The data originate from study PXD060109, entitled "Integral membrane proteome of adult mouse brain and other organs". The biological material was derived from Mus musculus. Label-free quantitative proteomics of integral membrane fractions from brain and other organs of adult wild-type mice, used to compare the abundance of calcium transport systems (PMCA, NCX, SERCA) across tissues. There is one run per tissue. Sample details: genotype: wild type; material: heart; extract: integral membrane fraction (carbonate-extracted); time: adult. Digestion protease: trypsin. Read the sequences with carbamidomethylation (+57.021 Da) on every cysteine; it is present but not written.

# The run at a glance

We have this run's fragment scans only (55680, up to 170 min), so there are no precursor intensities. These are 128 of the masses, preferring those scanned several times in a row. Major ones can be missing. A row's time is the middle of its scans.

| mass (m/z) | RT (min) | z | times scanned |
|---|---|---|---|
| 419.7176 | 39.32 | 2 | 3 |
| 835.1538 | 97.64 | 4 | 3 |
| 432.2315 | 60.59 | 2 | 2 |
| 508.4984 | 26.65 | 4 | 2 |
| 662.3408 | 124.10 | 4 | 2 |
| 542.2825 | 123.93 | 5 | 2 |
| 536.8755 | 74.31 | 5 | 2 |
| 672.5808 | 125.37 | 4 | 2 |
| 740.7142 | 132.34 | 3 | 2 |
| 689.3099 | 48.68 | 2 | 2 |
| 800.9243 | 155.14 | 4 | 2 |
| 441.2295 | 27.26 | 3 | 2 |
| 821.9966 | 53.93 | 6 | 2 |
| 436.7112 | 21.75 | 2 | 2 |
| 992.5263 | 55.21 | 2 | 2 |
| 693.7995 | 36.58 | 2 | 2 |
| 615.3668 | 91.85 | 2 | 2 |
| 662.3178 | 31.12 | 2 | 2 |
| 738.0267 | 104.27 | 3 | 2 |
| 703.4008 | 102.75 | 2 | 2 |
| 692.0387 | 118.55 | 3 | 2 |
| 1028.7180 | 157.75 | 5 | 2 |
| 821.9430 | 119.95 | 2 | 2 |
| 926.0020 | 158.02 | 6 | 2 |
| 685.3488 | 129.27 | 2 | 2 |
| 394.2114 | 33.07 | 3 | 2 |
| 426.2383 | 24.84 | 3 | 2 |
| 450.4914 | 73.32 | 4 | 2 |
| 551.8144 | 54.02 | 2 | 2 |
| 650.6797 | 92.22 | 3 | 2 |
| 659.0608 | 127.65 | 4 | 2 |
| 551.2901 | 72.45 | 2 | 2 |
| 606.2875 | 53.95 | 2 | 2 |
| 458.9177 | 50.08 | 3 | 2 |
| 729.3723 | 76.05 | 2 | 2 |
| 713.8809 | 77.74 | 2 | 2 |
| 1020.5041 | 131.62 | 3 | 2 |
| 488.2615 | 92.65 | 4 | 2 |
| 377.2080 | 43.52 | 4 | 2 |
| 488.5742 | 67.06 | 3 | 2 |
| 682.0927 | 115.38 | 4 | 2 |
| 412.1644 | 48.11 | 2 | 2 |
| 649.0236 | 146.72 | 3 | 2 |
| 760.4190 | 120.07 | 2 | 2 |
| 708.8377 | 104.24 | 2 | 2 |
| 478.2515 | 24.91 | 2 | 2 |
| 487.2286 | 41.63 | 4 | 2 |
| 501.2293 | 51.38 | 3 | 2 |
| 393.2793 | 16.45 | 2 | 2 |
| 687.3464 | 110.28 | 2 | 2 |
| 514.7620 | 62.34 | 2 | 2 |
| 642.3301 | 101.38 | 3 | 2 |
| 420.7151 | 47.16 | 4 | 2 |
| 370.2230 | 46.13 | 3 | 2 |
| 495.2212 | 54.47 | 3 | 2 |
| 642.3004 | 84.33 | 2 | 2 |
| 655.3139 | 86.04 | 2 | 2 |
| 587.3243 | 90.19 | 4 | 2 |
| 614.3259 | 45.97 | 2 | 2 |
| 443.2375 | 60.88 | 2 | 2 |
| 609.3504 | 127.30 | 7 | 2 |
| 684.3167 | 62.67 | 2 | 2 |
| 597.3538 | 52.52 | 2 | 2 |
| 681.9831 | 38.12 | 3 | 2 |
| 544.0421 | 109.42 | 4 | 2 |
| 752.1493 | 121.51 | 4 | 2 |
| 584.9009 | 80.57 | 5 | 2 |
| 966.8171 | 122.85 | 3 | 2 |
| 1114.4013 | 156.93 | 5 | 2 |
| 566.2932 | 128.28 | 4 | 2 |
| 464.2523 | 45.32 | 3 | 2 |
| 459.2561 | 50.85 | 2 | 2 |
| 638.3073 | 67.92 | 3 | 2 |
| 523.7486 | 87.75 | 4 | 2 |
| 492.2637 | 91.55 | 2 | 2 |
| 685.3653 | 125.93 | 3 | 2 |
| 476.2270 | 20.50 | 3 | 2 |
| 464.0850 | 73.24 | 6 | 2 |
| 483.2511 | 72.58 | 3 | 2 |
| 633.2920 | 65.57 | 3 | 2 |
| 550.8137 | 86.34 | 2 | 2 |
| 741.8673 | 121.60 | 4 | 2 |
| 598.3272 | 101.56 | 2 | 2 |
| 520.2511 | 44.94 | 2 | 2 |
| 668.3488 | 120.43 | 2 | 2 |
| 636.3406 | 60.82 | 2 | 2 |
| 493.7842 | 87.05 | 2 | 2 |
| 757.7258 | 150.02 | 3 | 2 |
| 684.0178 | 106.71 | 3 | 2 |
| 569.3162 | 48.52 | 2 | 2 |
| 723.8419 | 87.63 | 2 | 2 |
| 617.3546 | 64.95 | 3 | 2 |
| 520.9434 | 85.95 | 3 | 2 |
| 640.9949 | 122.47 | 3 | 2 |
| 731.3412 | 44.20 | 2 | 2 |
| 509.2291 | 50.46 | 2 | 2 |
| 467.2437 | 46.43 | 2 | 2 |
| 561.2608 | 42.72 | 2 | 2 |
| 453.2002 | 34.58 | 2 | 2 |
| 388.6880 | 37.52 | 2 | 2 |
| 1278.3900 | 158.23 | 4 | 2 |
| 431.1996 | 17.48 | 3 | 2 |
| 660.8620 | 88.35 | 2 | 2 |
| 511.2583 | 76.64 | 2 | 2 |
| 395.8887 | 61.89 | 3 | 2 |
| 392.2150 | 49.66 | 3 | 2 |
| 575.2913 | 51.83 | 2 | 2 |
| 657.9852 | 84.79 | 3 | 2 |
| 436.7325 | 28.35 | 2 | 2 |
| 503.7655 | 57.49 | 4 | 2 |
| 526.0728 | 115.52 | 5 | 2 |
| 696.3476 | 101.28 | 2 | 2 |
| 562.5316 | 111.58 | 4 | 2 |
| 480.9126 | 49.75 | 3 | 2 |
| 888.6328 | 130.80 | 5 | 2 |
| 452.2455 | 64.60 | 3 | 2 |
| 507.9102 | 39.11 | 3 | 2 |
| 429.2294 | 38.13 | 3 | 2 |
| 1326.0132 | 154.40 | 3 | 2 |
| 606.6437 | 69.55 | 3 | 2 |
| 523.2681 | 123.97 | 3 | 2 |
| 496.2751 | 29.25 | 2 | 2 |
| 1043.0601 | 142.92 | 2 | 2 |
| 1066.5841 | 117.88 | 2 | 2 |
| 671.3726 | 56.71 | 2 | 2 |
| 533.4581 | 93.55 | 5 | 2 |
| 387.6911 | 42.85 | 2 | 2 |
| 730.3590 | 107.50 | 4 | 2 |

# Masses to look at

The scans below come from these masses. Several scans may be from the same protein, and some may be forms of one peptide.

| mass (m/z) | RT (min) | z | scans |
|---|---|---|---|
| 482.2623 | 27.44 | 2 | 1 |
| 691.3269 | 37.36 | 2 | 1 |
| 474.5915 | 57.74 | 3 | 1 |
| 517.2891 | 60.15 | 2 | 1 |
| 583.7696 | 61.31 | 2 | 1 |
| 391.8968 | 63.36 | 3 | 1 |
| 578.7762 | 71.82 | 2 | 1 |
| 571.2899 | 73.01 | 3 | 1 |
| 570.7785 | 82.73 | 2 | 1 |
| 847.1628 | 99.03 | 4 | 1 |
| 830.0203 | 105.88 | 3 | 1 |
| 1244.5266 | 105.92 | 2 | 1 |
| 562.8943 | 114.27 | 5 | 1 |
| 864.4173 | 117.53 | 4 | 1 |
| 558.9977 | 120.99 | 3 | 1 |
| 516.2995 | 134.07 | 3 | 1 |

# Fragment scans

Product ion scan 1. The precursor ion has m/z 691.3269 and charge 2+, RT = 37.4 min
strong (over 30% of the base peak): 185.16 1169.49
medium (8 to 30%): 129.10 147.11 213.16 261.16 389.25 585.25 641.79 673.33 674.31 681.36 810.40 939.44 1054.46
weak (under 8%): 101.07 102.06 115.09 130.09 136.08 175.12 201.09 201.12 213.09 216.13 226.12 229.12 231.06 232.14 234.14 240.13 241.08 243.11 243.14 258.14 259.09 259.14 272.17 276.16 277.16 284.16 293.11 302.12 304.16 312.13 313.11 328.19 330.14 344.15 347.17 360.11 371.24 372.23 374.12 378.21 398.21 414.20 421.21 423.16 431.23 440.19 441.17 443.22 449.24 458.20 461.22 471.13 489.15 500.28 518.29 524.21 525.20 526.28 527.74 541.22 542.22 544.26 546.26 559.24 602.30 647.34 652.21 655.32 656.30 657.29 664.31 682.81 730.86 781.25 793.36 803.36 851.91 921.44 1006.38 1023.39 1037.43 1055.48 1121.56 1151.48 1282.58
Sequence: VIDDEEYEKNK
Certainty: very high, 99%
Alternatives: none found
Protein: Sodium/calcium exchanger 1 (Slc8a1, P70414)
Peak labels:
a2: 185.16
y9: 1169.49
b2: 213.16
y1-18: 129.10
y10^2+: 641.79
y9^2+: 585.25
y5: 681.36
y3: 389.25
y8: 1054.46
y2: 261.16
y6: 810.40
y1: 147.11
y7: 939.44
y4: 518.29
y9-18: 1151.48
DDEE internal: 489.15
EK-18 internal: 240.13
y10: 1282.58
y8^2+: 527.74
DDE internal: 360.11
EK internal: 258.14
y1-17: 130.09
IDD internal: 344.15
DD internal: 231.06
y3-18: 371.24
y4-18: 500.28
y7-18: 921.44
y7-18^2+: 461.22
b3: 328.19
DEE internal: 374.12
immonium E: 102.06
EE-18 internal: 241.08
y8-17: 1037.43
ID-28 internal: 201.12
immonium Y: 136.08
EY internal: 293.11
y3-17: 372.23
ID internal: 229.12
b4: 443.22
YEK internal: 421.21
p-17^2+: 682.81
EE internal: 259.09
y6-17: 793.36

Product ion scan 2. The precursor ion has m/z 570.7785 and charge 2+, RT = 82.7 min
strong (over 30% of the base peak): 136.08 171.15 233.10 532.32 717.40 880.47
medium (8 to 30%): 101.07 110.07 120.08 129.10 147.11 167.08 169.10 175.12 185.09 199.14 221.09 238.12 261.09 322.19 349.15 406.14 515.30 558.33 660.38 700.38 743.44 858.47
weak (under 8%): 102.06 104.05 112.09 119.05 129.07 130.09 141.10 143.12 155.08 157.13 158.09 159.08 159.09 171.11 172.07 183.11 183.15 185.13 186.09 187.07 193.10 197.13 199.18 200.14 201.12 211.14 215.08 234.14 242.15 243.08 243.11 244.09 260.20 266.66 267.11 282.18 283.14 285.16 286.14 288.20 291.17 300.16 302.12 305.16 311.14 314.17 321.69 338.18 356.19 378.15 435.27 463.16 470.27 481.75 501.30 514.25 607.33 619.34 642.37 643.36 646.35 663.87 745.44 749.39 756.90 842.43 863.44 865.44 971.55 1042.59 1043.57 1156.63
Sequence: EMYGQPIFR
Certainty: very high, 99%
Alternatives: none found
Protein: Sodium/calcium exchanger 1 (Slc8a1, P70414)
Peak labels:
y4: 532.32
immonium Y: 136.08
y7: 880.47
y6: 717.40
a2: 233.10
y1: 175.12
immonium F: 120.08
b2: 261.09
YGQ internal: 349.15
y4-17: 515.30
immonium Q: 101.07
y2: 322.19
b3-18: 406.14
YG internal: 221.09
y6-17: 700.38
y5: 660.38
PI-28 internal: 183.15
a1: 102.06
y2-17: 305.16
PI internal: 211.14
GQ internal: 186.09
y1-17: 158.09
b4-18: 463.16
y5-17: 643.36
b2-18: 243.08
y4^2+: 266.66
immonium M: 104.05
y3: 435.27
immonium R-17: 112.09
YG-28 internal: 193.10
y7-17: 863.44

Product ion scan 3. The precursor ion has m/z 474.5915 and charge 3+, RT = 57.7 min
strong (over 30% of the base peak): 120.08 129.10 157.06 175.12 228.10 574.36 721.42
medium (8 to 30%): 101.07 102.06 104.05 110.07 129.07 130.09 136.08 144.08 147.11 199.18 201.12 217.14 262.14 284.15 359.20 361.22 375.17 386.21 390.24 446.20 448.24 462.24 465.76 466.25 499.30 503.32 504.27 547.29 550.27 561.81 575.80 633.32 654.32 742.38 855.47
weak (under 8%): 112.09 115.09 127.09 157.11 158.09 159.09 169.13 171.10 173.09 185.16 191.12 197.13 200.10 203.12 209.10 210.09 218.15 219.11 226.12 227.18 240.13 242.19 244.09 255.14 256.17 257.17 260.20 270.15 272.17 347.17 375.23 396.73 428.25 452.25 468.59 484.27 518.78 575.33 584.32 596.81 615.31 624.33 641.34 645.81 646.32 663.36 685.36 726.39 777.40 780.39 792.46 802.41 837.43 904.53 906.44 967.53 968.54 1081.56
Sequence: (fo)-RRPEIGGELGGPR
Certainty: moderate, 80%
Alternatives: none found
Protein: Sodium/calcium exchanger 1 (Slc8a1, P70414), if the peptide is right
Peak labels:
y1: 175.12
b11^2+: 575.80
y4: 386.21
b4-17: 550.27
b8^2+: 462.24
y8: 742.38
b4^2+: 284.15
y5: 499.30
b10^2+: 547.29
immonium E: 102.06
y9: 855.47
p-18^3+: 468.59
y2-17: 255.14
b8-17: 906.44
a1: 157.11
b2^2+: 171.10
b12^2+: 624.33
y7: 685.36
y11: 1081.56
GGE internal: 244.09
immonium R-17: 112.09
b5-17: 663.36
y1-17: 158.09
b9^2+: 518.78
y2: 272.17
b7-17: 777.40

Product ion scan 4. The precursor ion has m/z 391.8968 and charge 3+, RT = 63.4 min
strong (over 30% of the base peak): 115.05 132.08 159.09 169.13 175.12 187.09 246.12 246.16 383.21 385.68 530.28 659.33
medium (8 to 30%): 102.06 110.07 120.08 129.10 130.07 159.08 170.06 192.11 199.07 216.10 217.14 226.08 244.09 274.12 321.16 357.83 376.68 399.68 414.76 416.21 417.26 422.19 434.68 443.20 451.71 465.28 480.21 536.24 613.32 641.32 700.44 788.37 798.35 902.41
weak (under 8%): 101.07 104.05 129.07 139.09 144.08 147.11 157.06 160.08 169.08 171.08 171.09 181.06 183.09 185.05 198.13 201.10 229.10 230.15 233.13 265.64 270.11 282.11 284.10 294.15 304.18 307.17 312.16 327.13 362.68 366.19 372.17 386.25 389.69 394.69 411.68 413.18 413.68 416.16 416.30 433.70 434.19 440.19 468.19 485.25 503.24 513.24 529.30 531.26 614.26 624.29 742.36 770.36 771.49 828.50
Sequence: LMTGAGNILKR
Certainty: high, 90%
Alternatives: none found
Protein: Sodium/calcium exchanger 1 (Slc8a1, P70414)
Peak labels:
y1: 175.12
a2: 217.14
y6: 700.44
y9^2+: 465.28
y8^2+: 414.76
y3: 416.30
b6: 531.26
y8: 828.50
y7^2+: 386.25
immonium M: 104.05
y7: 771.49

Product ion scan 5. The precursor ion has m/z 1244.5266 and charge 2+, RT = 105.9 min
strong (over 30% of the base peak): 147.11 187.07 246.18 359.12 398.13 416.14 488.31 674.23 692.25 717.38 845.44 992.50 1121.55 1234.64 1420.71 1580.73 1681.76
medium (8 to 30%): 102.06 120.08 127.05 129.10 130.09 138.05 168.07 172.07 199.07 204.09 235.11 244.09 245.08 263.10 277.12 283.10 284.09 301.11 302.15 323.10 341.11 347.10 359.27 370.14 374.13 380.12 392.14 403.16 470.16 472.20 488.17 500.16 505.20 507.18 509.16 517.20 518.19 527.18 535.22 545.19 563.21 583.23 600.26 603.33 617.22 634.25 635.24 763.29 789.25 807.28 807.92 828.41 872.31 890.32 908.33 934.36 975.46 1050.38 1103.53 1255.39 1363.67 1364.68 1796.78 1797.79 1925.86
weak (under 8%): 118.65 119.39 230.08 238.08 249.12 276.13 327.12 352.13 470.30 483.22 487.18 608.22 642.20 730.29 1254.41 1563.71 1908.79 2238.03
Sequence: GGGEDFEDTCGELEFQNDEIVK
Certainty: very high, 99%
Alternatives: none found
Protein: a variant or close relative of Sodium/calcium exchanger 1 (Slc8a1, P70414)
Peak labels:
y8: 992.50
y9: 1121.55
y12: 1420.71
y6: 717.38
y10: 1234.64
y7: 845.44
y2: 246.18
y1: 147.11
GE internal: 187.07
y4: 488.31
b5-18: 398.13
NDE internal: 359.12
b7: 692.25
b7-18: 674.23
b5: 416.14
y13: 1580.73
y14: 1681.76
immonium F: 120.08
EDF internal: 392.14
b4: 301.11
y5: 603.33
b6: 563.21
y3: 359.27
y15 M+1: 1797.79
y7-17: 828.41
b6-18: 545.19
y1-17: 130.09
y1-18: 129.10
a6: 535.22
b8: 807.28
y15: 1796.78
ED internal: 245.08
DF-28 internal: 235.11
b9-18: 890.32
FQND internal: 505.20
DF internal: 263.10
immonium E: 102.06
FE internal: 277.12
b4-18: 283.10
b8-18: 789.25
b9: 908.33
GGE internal: 244.09
NDEI internal: 472.20
y16: 1925.86
y11: 1363.67
CGE internal: 347.10
y8-17: 975.46
b3: 172.07
y9-18: 1103.53
NDE-18 internal: 341.11
EDF-18 internal: 374.13
FE-28 internal: 249.12
y13-17: 1563.71
y16-17: 1908.79
b12: 1254.41
QNDE internal: 487.18
ND internal: 230.08
FQ internal: 276.13
y4-18: 470.30

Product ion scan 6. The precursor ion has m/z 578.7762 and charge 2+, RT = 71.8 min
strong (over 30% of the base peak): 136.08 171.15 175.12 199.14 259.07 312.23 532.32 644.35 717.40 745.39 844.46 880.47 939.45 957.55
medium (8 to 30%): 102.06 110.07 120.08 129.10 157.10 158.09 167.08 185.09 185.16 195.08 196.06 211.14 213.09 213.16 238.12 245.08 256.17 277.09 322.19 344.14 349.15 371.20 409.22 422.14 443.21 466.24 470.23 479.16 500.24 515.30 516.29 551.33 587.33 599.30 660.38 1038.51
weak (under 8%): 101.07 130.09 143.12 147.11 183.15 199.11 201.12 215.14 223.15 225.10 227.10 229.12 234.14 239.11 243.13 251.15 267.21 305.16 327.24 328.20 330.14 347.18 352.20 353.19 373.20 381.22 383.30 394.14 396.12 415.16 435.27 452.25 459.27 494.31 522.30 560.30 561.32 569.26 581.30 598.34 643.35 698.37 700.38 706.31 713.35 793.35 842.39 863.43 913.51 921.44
Relative to scan 2, this peptide measures about 16.00 Da heavier. Recurring here: scan 2's y1, y2, y3, y4, y5, y6 and y7. Moved by the same mass: that scan's b2 to 277.09.
Sequence: EM(ox)YGQPIFR
Certainty: very high, 99%
Alternatives: none found
Protein: Sodium/calcium exchanger 1 (Slc8a1, P70414)
Peak labels:
y4: 532.32
y7: 880.47
y6: 717.40
immonium Y: 136.08
y1: 175.12
b2-18: 259.07
immonium F: 120.08
b2-64: 213.09
y2: 322.19
b3-18: 422.14
b2: 277.09
YGQ internal: 349.15
b4-18: 479.16
y4-17: 515.30
y5: 660.38
a1: 102.06
y1-17: 158.09
y6-17: 700.38
immonium Q: 101.07
y2-17: 305.16
y7-17: 863.43
y5-17: 643.35
y3: 435.27
Likely interfering peptide: VGVVDEVVPEDQVHSK, 3+, precursor 579.30. Ions: y1 147.11, b2 157.10, y2 234.14, b3 256.17, y3 371.20, b6 599.30, b7 698.37, y6 713.35, y7 842.39, y8 939.45

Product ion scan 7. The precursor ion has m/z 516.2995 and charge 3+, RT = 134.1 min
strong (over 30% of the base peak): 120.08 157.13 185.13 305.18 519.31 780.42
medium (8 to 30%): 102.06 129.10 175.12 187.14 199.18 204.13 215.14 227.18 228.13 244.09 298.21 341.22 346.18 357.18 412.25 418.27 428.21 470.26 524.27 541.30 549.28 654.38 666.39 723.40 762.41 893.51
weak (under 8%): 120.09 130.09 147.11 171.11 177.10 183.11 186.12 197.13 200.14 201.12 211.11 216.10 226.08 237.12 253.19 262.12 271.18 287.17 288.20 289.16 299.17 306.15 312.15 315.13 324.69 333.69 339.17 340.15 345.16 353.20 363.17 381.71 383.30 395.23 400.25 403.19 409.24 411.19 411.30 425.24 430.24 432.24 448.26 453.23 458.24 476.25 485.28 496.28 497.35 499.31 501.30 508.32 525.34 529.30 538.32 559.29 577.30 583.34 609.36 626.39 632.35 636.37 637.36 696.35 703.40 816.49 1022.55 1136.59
Sequence: ALLLNELGGFTLTGK
Certainty: very high, 99%
Alternatives: none found
Protein: Sodium/calcium exchanger 1 (Slc8a1, P70414)
Peak labels:
y8: 780.42
a2: 157.13
immonium F: 120.08
y3: 305.18
b2: 185.13
y5: 519.31
b3: 298.21
y2: 204.13
b6: 654.38
y7: 723.40
NE internal: 244.09
LNE internal: 357.18
y4: 418.27
LL-28 internal: 199.18
y9: 893.51
TL-28 internal: 187.14
immonium E: 102.06
y1-18: 129.10
LL internal: 227.18
y6: 666.39
TL internal: 215.14
LN internal: 228.13
y8-18: 762.41
LLNE internal: 470.26
LLN internal: 341.22
y1: 147.11
b6-17: 637.36
b5: 525.34
GGFT internal: 363.17
y10: 1022.55
NE-18 internal: 226.08
y11: 1136.59
b4: 411.30
y2-18: 186.12
y6-18^2+: 324.69
NE-28 internal: 216.10
TL-18 internal: 197.13
y3-18: 287.17
GFT internal: 306.15
y7-18^2+: 353.20
a6: 626.39
LN-28 internal: 200.14
GGF internal: 262.12
y4-18: 400.25
b6-18: 636.37
y1-17: 130.09
y6^2+: 333.69
LNE-18 internal: 339.17
a4: 383.30
y8-18^2+: 381.71
y4-17^2+: 201.12
y5-18: 501.30
LG internal: 171.11

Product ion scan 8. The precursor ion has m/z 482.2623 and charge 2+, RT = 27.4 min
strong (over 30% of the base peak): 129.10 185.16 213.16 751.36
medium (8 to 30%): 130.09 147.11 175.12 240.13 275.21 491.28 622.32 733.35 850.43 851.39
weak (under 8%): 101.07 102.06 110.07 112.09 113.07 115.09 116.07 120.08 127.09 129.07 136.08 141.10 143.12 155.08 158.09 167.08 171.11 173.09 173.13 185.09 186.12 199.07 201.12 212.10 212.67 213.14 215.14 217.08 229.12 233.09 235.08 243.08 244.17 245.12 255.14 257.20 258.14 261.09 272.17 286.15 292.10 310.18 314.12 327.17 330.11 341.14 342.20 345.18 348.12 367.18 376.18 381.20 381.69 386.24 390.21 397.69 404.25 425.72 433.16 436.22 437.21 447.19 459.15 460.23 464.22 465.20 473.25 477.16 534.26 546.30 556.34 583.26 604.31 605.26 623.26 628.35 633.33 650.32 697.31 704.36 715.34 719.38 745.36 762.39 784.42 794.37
Sequence: LVEMSEKK
Certainty: very high, 99%
Alternatives: none found
Protein: Sodium/calcium exchanger 1 (Slc8a1, P70414)
Peak labels:
a2: 185.16
y6: 751.36
y1-18: 129.10
b2: 213.16
y7: 850.43
y5: 622.32
y2: 275.21
y6-18: 733.35
y1: 147.11
y4: 491.28
EK-18 internal: 240.13
y1-17: 130.09
y6-18^2+: 367.18
y7^2+: 425.72
b3: 342.20
immonium E: 102.06
EMS-18 internal: 330.11
y3: 404.25
SE internal: 217.08
EM-28 internal: 233.09
VE-28 internal: 201.12
EM internal: 261.09
SEK internal: 345.18
EMSE internal: 477.16
EK internal: 258.14
y2-18: 257.20
SE-18 internal: 199.07
y3-18: 386.24
EMS internal: 348.12
SEK-18 internal: 327.17
y5-18: 604.31
VE internal: 229.12
y6^2+: 376.18
EM-18 internal: 243.08

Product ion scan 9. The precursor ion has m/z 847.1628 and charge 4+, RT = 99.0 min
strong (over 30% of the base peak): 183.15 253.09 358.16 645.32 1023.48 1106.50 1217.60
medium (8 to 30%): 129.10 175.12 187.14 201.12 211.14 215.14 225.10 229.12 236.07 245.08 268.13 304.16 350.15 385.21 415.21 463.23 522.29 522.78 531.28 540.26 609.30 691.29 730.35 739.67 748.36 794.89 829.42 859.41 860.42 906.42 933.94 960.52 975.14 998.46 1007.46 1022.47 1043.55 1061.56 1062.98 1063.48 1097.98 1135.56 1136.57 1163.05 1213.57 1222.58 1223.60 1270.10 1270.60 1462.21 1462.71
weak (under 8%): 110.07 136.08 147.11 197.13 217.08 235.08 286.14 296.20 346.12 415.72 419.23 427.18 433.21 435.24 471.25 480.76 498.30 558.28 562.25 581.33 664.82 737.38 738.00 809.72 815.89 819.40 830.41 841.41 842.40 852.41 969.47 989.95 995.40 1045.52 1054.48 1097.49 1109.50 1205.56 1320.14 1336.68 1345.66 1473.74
Sequence: DHPIPSTVITISEEYDDKQPLTSKEEEER
Certainty: very high, 99%
Alternatives: none found
Protein: Sodium/calcium exchanger 1 (Slc8a1, P70414)
Peak labels:
b2: 253.09
y10: 1217.60
y18^2+: 1106.50
PI-28 internal: 183.15
y25^2+ M+1: 1462.71
y20^2+: 1213.57
b4: 463.23
y21^2+ M+1: 1270.60
y17^2+ M+1: 1063.48
a2: 225.10
y8: 1007.46
b10-18: 1043.55
y19^2+: 1163.05
b10-18^2+: 522.29
b8-18: 829.42
y15^2+: 933.94
b7-18: 730.35
y1: 175.12
b7: 748.36
y2: 304.16
b9: 960.52
y17^2+: 1062.98
y16^2+: 998.46
y10^2+: 609.30
y25^3+: 975.14
PI internal: 211.14
y25^2+: 1462.21
PSTV internal: 385.21
b10^2+: 531.28
y7: 906.42
y18-17^2+: 1097.98
b10: 1061.56
IT internal: 215.14
y21^2+: 1270.10
y5: 691.29
y13^2+: 794.89
TV internal: 201.12
IT-28 internal: 187.14
b8-18^2+: 415.21
b3: 350.15
PST-18 internal: 268.13
a4: 435.24
y11: 1345.66
y12^2+: 737.38
IT-18 internal: 197.13
PSTVI internal: 498.30
y4: 562.25
immonium H: 110.07
immonium Y: 136.08
y3: 433.21
y14^2+: 852.41
y17-17^2+: 1054.48
y18^3+: 738.00
b9^2+: 480.76
b2-18: 235.08
y12: 1473.74
PST internal: 286.14
SE internal: 217.08
y11-17^2+: 664.82
y16-17^2+: 989.95
SEE internal: 346.12
y18-18^2+: 1097.49

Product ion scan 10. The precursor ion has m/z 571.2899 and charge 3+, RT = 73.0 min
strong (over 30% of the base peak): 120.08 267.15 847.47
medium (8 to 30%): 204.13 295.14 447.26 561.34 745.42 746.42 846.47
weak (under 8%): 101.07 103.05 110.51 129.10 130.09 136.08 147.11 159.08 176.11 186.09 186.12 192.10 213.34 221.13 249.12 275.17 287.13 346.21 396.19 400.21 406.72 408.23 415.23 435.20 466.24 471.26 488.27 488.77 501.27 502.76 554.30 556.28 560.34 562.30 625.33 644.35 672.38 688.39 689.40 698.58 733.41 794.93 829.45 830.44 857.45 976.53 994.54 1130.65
Sequence: unidentified
Part of the spectrum fits: FFTGQITAAGK, 2+, precursor 570.81. Ions: y1 147.11, y2 204.13, y3 275.17, b2 295.14, y4 346.21, b3 396.19, y5 447.26, y6 560.34, y8 745.42, y9 846.47

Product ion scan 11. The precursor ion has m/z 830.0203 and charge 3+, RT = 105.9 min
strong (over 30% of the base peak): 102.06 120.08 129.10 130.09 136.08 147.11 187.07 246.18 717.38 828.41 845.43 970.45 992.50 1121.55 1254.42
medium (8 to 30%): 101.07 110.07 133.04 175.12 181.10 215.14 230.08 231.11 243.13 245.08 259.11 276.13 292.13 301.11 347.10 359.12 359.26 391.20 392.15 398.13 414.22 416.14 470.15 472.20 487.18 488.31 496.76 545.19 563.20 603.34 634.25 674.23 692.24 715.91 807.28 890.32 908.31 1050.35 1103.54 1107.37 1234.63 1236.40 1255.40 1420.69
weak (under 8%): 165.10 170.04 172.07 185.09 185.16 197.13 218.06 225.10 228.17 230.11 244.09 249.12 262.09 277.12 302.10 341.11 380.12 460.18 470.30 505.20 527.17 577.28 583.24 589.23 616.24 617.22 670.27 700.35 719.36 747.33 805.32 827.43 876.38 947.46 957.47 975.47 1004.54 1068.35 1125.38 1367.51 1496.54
Same neutral mass as scan 5, at another charge and at about the same time. Shared peaks include scan 5's y4, y5, y6, y7, y8, y9, y10 and y12.
Sequence: GGGEDFEDTCGELEFQNDEIVK
Certainty: very high, 98%
Alternatives: none found
Protein: a variant or close relative of Sodium/calcium exchanger 1 (Slc8a1, P70414)
Peak labels:
immonium F: 120.08
y8: 992.50
y6: 717.38
y9: 1121.55
y1: 147.11
y7: 845.43
y1-18: 129.10
y2: 246.18
immonium E: 102.06
y7-17: 828.41
b12: 1254.42
GE internal: 187.07
y1-17: 130.09
EL internal: 243.13
NDE internal: 359.12
y10: 1234.63
FQ internal: 276.13
CGE internal: 347.10
b7: 692.24
b12-18: 1236.40
b5: 416.14
EL-28 internal: 215.14
y3: 359.26
y4: 488.31
y5: 603.34
NDEI internal: 472.20
y7-18^2+: 414.22
y8^2+: 496.76
immonium Q: 101.07
y9-18: 1103.54
immonium C(cam): 133.04
b8: 807.28
b5-18: 398.13
b4: 301.11
FE-18 internal: 259.11
b9: 908.31
b9-18: 890.32
b11-18: 1107.37
ND internal: 230.08
EDF internal: 392.15
QNDE internal: 487.18
ED internal: 245.08
b10-18: 1050.35
y12: 1420.69
b11: 1125.38
NDE-18 internal: 341.11
GGE internal: 244.09
GED internal: 302.10
b3: 172.07
FE-28 internal: 249.12
y7-18: 827.43
b14: 1496.54
TC internal: 262.09
y6-17: 700.35
b13: 1367.51
y2-18: 228.17
CG internal: 218.06
y4-18: 470.30
y8-17: 975.47
b10: 1068.35
FE internal: 277.12
CGEL internal: 460.18
FQND internal: 505.20

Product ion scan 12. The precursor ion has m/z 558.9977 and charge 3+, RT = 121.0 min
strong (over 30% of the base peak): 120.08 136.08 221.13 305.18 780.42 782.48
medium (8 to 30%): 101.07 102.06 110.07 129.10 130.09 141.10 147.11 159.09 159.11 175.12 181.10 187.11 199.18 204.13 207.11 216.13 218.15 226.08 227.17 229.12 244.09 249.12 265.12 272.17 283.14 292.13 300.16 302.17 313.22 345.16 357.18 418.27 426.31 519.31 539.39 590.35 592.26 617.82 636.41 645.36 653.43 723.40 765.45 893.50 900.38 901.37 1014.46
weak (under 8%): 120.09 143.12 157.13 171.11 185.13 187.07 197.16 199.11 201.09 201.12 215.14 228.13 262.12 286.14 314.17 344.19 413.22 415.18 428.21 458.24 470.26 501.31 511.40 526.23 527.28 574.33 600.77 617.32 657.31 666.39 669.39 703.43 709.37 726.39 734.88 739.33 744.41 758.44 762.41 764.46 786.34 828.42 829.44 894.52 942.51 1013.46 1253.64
Compared with scan 7, this peptide measures about 128.09 Da heavier. The peaks in common include that scan's y2, y3, y4, y5, y6, y7, y8 and y9. Shifted by that mass: scan 7's b2 to 313.22 (b3 here), b3 to 426.31 (b4 here), b4 to 539.39 (b5 here), b5 to 653.43 (b6 here), b6 to 782.48 (b7 here).
Sequence: KALLLNELGGFTLTGK
Certainty: very high, 99%
Alternatives: none found
Protein: Sodium/calcium exchanger 1 (Slc8a1, P70414)
Peak labels:
immonium F: 120.08
y8: 780.42
b7: 782.48
y3: 305.18
y1-18: 129.10
y1: 147.11
immonium E: 102.06
b4: 426.31
y5: 519.31
b5: 539.39
y4: 418.27
y2: 204.13
ELG internal: 300.16
b6: 653.43
y2-17: 187.11
y7: 723.40
y9: 893.50
b7-17: 765.45
y1-17: 130.09
b6-17: 636.41
b3: 313.22
LNE internal: 357.18
LGG internal: 228.13
y8-18: 762.41
LLNE internal: 470.26
y6: 666.39
y4-17^2+: 201.12
GGF internal: 262.12
a5: 511.40
y5-18: 501.31
b7-18: 764.46

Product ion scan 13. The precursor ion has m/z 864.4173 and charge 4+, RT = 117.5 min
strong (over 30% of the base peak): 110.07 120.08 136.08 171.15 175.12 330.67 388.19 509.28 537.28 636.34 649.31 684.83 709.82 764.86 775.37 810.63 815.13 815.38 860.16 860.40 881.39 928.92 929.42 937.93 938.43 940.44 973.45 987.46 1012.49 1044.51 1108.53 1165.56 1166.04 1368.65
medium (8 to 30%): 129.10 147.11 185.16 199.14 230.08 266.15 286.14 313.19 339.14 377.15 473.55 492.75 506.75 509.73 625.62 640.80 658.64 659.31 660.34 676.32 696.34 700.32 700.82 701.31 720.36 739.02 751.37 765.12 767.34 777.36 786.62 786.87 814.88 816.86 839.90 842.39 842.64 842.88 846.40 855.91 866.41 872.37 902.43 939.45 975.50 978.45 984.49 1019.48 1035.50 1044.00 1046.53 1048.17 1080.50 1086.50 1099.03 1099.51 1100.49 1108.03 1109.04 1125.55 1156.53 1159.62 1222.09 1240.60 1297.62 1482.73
Sequence: VVNSHVDNFLDGALVLEVDERDQDDEEARR
Certainty: very high, 99%
Alternatives: none found
Protein: Sodium/calcium exchanger 1 (Slc8a1, P70414)
Peak labels:
y15^2+ M+1: 938.43
y1: 175.12
immonium F: 120.08
y15^2+: 937.93
b9: 1012.49
y16^2+: 987.46
y11^2+: 709.82
p-17^4+ M+1: 860.40
y6: 775.37
y28^4+ M+2: 815.38
a2: 171.15
y15-17^2+: 929.42
b12^2+: 649.31
y6^2+: 388.19
y28^4+ M+1: 815.13
y14^2+: 881.39
b13: 1368.65
b10-17: 1108.53
y17^2+ M+1: 1044.51
immonium H: 110.07
y20^2+: 1165.56
b5: 537.28
b13^2+: 684.83
p-17^4+: 860.16
y15-18^2+: 928.92
y5^2+: 330.67
b6: 636.34
a5: 509.28
y24^3+: 940.44
y25^3+: 973.45
b2: 199.14
y16-18^2+: 978.45
y16^3+: 658.64
y19-17^2+: 1099.51
y8^2+: 509.73
y17^2+: 1044.00
y12^2+: 767.34
y19^3+: 739.02
y5: 660.34
y17^3+: 696.34
y17-17^2+: 1035.50
y20-18^2+: 1156.53
y7-18: 872.37
b13-17^2+: 676.32
y13^2+: 816.86
y11-17^2+: 701.31
y11-18^2+: 700.82
y20^3+: 777.36
b11: 1240.60
b7: 751.37
y28^4+: 814.88
y11^3+: 473.55
b12: 1297.62
y21^2+: 1222.09
NSH internal: 339.14
b12-17^2+: 640.80
b9^2+: 506.75
y15^3+: 625.62
y19^2+: 1108.03
y4^2+: 266.15
b3: 313.19
a9: 984.49
DNF internal: 377.15
LDG internal: 286.14
y27^3+: 1048.17
y19-18^2+: 1099.03
DN internal: 230.08

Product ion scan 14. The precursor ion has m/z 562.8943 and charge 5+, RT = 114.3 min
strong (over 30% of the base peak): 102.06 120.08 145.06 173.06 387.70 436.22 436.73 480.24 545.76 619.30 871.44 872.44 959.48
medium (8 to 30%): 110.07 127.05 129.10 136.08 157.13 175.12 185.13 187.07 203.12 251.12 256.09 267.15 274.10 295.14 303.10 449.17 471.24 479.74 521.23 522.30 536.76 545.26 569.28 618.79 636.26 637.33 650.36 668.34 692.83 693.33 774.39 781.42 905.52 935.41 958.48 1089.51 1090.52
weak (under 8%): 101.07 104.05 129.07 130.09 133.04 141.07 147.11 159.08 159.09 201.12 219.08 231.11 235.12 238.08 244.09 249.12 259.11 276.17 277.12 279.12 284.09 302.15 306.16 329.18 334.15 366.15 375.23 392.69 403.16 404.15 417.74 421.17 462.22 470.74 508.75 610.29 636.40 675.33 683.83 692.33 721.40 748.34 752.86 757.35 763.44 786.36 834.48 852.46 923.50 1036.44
Sequence: no peptide assigned

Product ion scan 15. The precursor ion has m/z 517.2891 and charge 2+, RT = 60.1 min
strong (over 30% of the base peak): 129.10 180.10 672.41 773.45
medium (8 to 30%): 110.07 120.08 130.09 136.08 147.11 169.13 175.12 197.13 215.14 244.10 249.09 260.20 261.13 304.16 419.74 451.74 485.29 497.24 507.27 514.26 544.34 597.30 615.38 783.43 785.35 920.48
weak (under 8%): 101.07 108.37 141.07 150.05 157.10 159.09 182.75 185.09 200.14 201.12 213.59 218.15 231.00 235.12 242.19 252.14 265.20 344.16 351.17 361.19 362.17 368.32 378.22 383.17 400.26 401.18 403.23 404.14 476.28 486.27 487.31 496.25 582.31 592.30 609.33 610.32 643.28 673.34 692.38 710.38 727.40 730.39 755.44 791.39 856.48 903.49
Sequence: LM(ox)TGAGNILK
Certainty: very high, 99%
Alternatives: none found
Protein: Sodium/calcium exchanger 1 (Slc8a1, P70414)
Peak labels:
y8: 773.45
y7: 672.41
y1-18: 129.10
y1: 147.11
b2: 261.13
b2-64: 197.13
y9-18^2+: 451.74
y1-17: 130.09
y2: 260.20
y9: 920.48
p-64^2+: 485.29
y5: 544.34
y6: 615.38
y8-18: 755.44
b4-18: 401.18
b3-18: 344.16
b8-64: 710.38
y8-18^2+: 378.22
y9-64: 856.48
y2-18: 242.19
b7-18: 643.28
b3: 362.17

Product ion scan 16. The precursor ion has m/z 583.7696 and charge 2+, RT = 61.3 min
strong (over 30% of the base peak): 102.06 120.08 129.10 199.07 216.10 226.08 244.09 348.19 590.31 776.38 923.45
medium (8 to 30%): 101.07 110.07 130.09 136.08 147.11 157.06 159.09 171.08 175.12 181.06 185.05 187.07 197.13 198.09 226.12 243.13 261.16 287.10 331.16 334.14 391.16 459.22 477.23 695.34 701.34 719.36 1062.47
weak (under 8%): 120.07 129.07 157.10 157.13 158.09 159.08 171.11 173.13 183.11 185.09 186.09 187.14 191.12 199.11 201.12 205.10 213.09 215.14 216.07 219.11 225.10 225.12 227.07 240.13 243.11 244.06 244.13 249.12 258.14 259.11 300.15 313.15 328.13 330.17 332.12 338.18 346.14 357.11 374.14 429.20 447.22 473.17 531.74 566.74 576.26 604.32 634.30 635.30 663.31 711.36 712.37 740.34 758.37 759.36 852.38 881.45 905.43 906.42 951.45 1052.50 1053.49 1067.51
Sequence: NEFGELESNK
Certainty: very high, 99%
Alternatives: none found
Protein: Protein-glutamine gamma-glutamyltransferase 2 (Tgm2, P21981)
Peak labels:
y7: 776.38
a2: 216.10
y8: 923.45
immonium F: 120.08
b2: 244.09
y1-18: 129.10
y3: 348.19
b2-18: 226.08
immonium E: 102.06
y5: 590.31
y4: 477.23
y1: 147.11
b3: 391.16
GE internal: 187.07
y2: 261.16
EFG internal: 334.14
y4-18: 459.22
EL internal: 243.13
y1-17: 130.09
y6: 719.36
y6-18: 701.34
y3-17: 331.16
GEL internal: 300.15
b3-17: 374.14
y7-18: 758.37
FG internal: 205.10
y8-18: 905.43
y2-17: 244.13
EL-28 internal: 215.14
EL-18 internal: 225.12
b2-17: 227.07
y8-17: 906.42
FGEL internal: 447.22
y9: 1052.50
GE-28 internal: 159.08
GELE internal: 429.20
y3-18: 330.17

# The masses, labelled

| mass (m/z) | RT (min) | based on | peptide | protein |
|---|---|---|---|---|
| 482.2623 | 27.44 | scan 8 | LVEMSEKK | Slc8a1 |
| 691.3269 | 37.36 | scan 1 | VIDDEEYEKNK | Slc8a1 |
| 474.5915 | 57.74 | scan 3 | (fo)-RRPEIGGELGGPR (uncertain) | Slc8a1, if the peptide is right |
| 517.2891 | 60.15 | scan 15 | LM(ox)TGAGNILK | Slc8a1 |
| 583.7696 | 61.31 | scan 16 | NEFGELESNK | Tgm2 |
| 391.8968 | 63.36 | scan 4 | LMTGAGNILKR | Slc8a1 |
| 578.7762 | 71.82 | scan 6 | EM(ox)YGQPIFR | Slc8a1 |
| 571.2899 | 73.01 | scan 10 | unknown | - |
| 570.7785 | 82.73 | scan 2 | EMYGQPIFR | Slc8a1 |
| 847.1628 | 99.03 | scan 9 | DHPIPSTVITISEEYDDKQPLTSKEEEER | Slc8a1 |
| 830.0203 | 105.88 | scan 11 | GGGEDFEDTCGELEFQNDEIVK | a variant or close relative of Slc8a1 |
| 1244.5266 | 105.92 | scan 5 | GGGEDFEDTCGELEFQNDEIVK | a variant or close relative of Slc8a1 |
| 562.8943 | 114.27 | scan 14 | unknown | - |
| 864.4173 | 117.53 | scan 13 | VVNSHVDNFLDGALVLEVDERDQDDEEARR | Slc8a1 |
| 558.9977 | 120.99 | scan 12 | KALLLNELGGFTLTGK | Slc8a1 |
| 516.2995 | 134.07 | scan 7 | ALLLNELGGFTLTGK | Slc8a1 |

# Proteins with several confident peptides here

- Scans 1, 2, 4, 5, 6, 7, 8, 9, 11, 12, 13 and 15: 10 peptides of Sodium/calcium exchanger 1 (Slc8a1, P70414) or of its close relatives. Scan 3 may belong here too.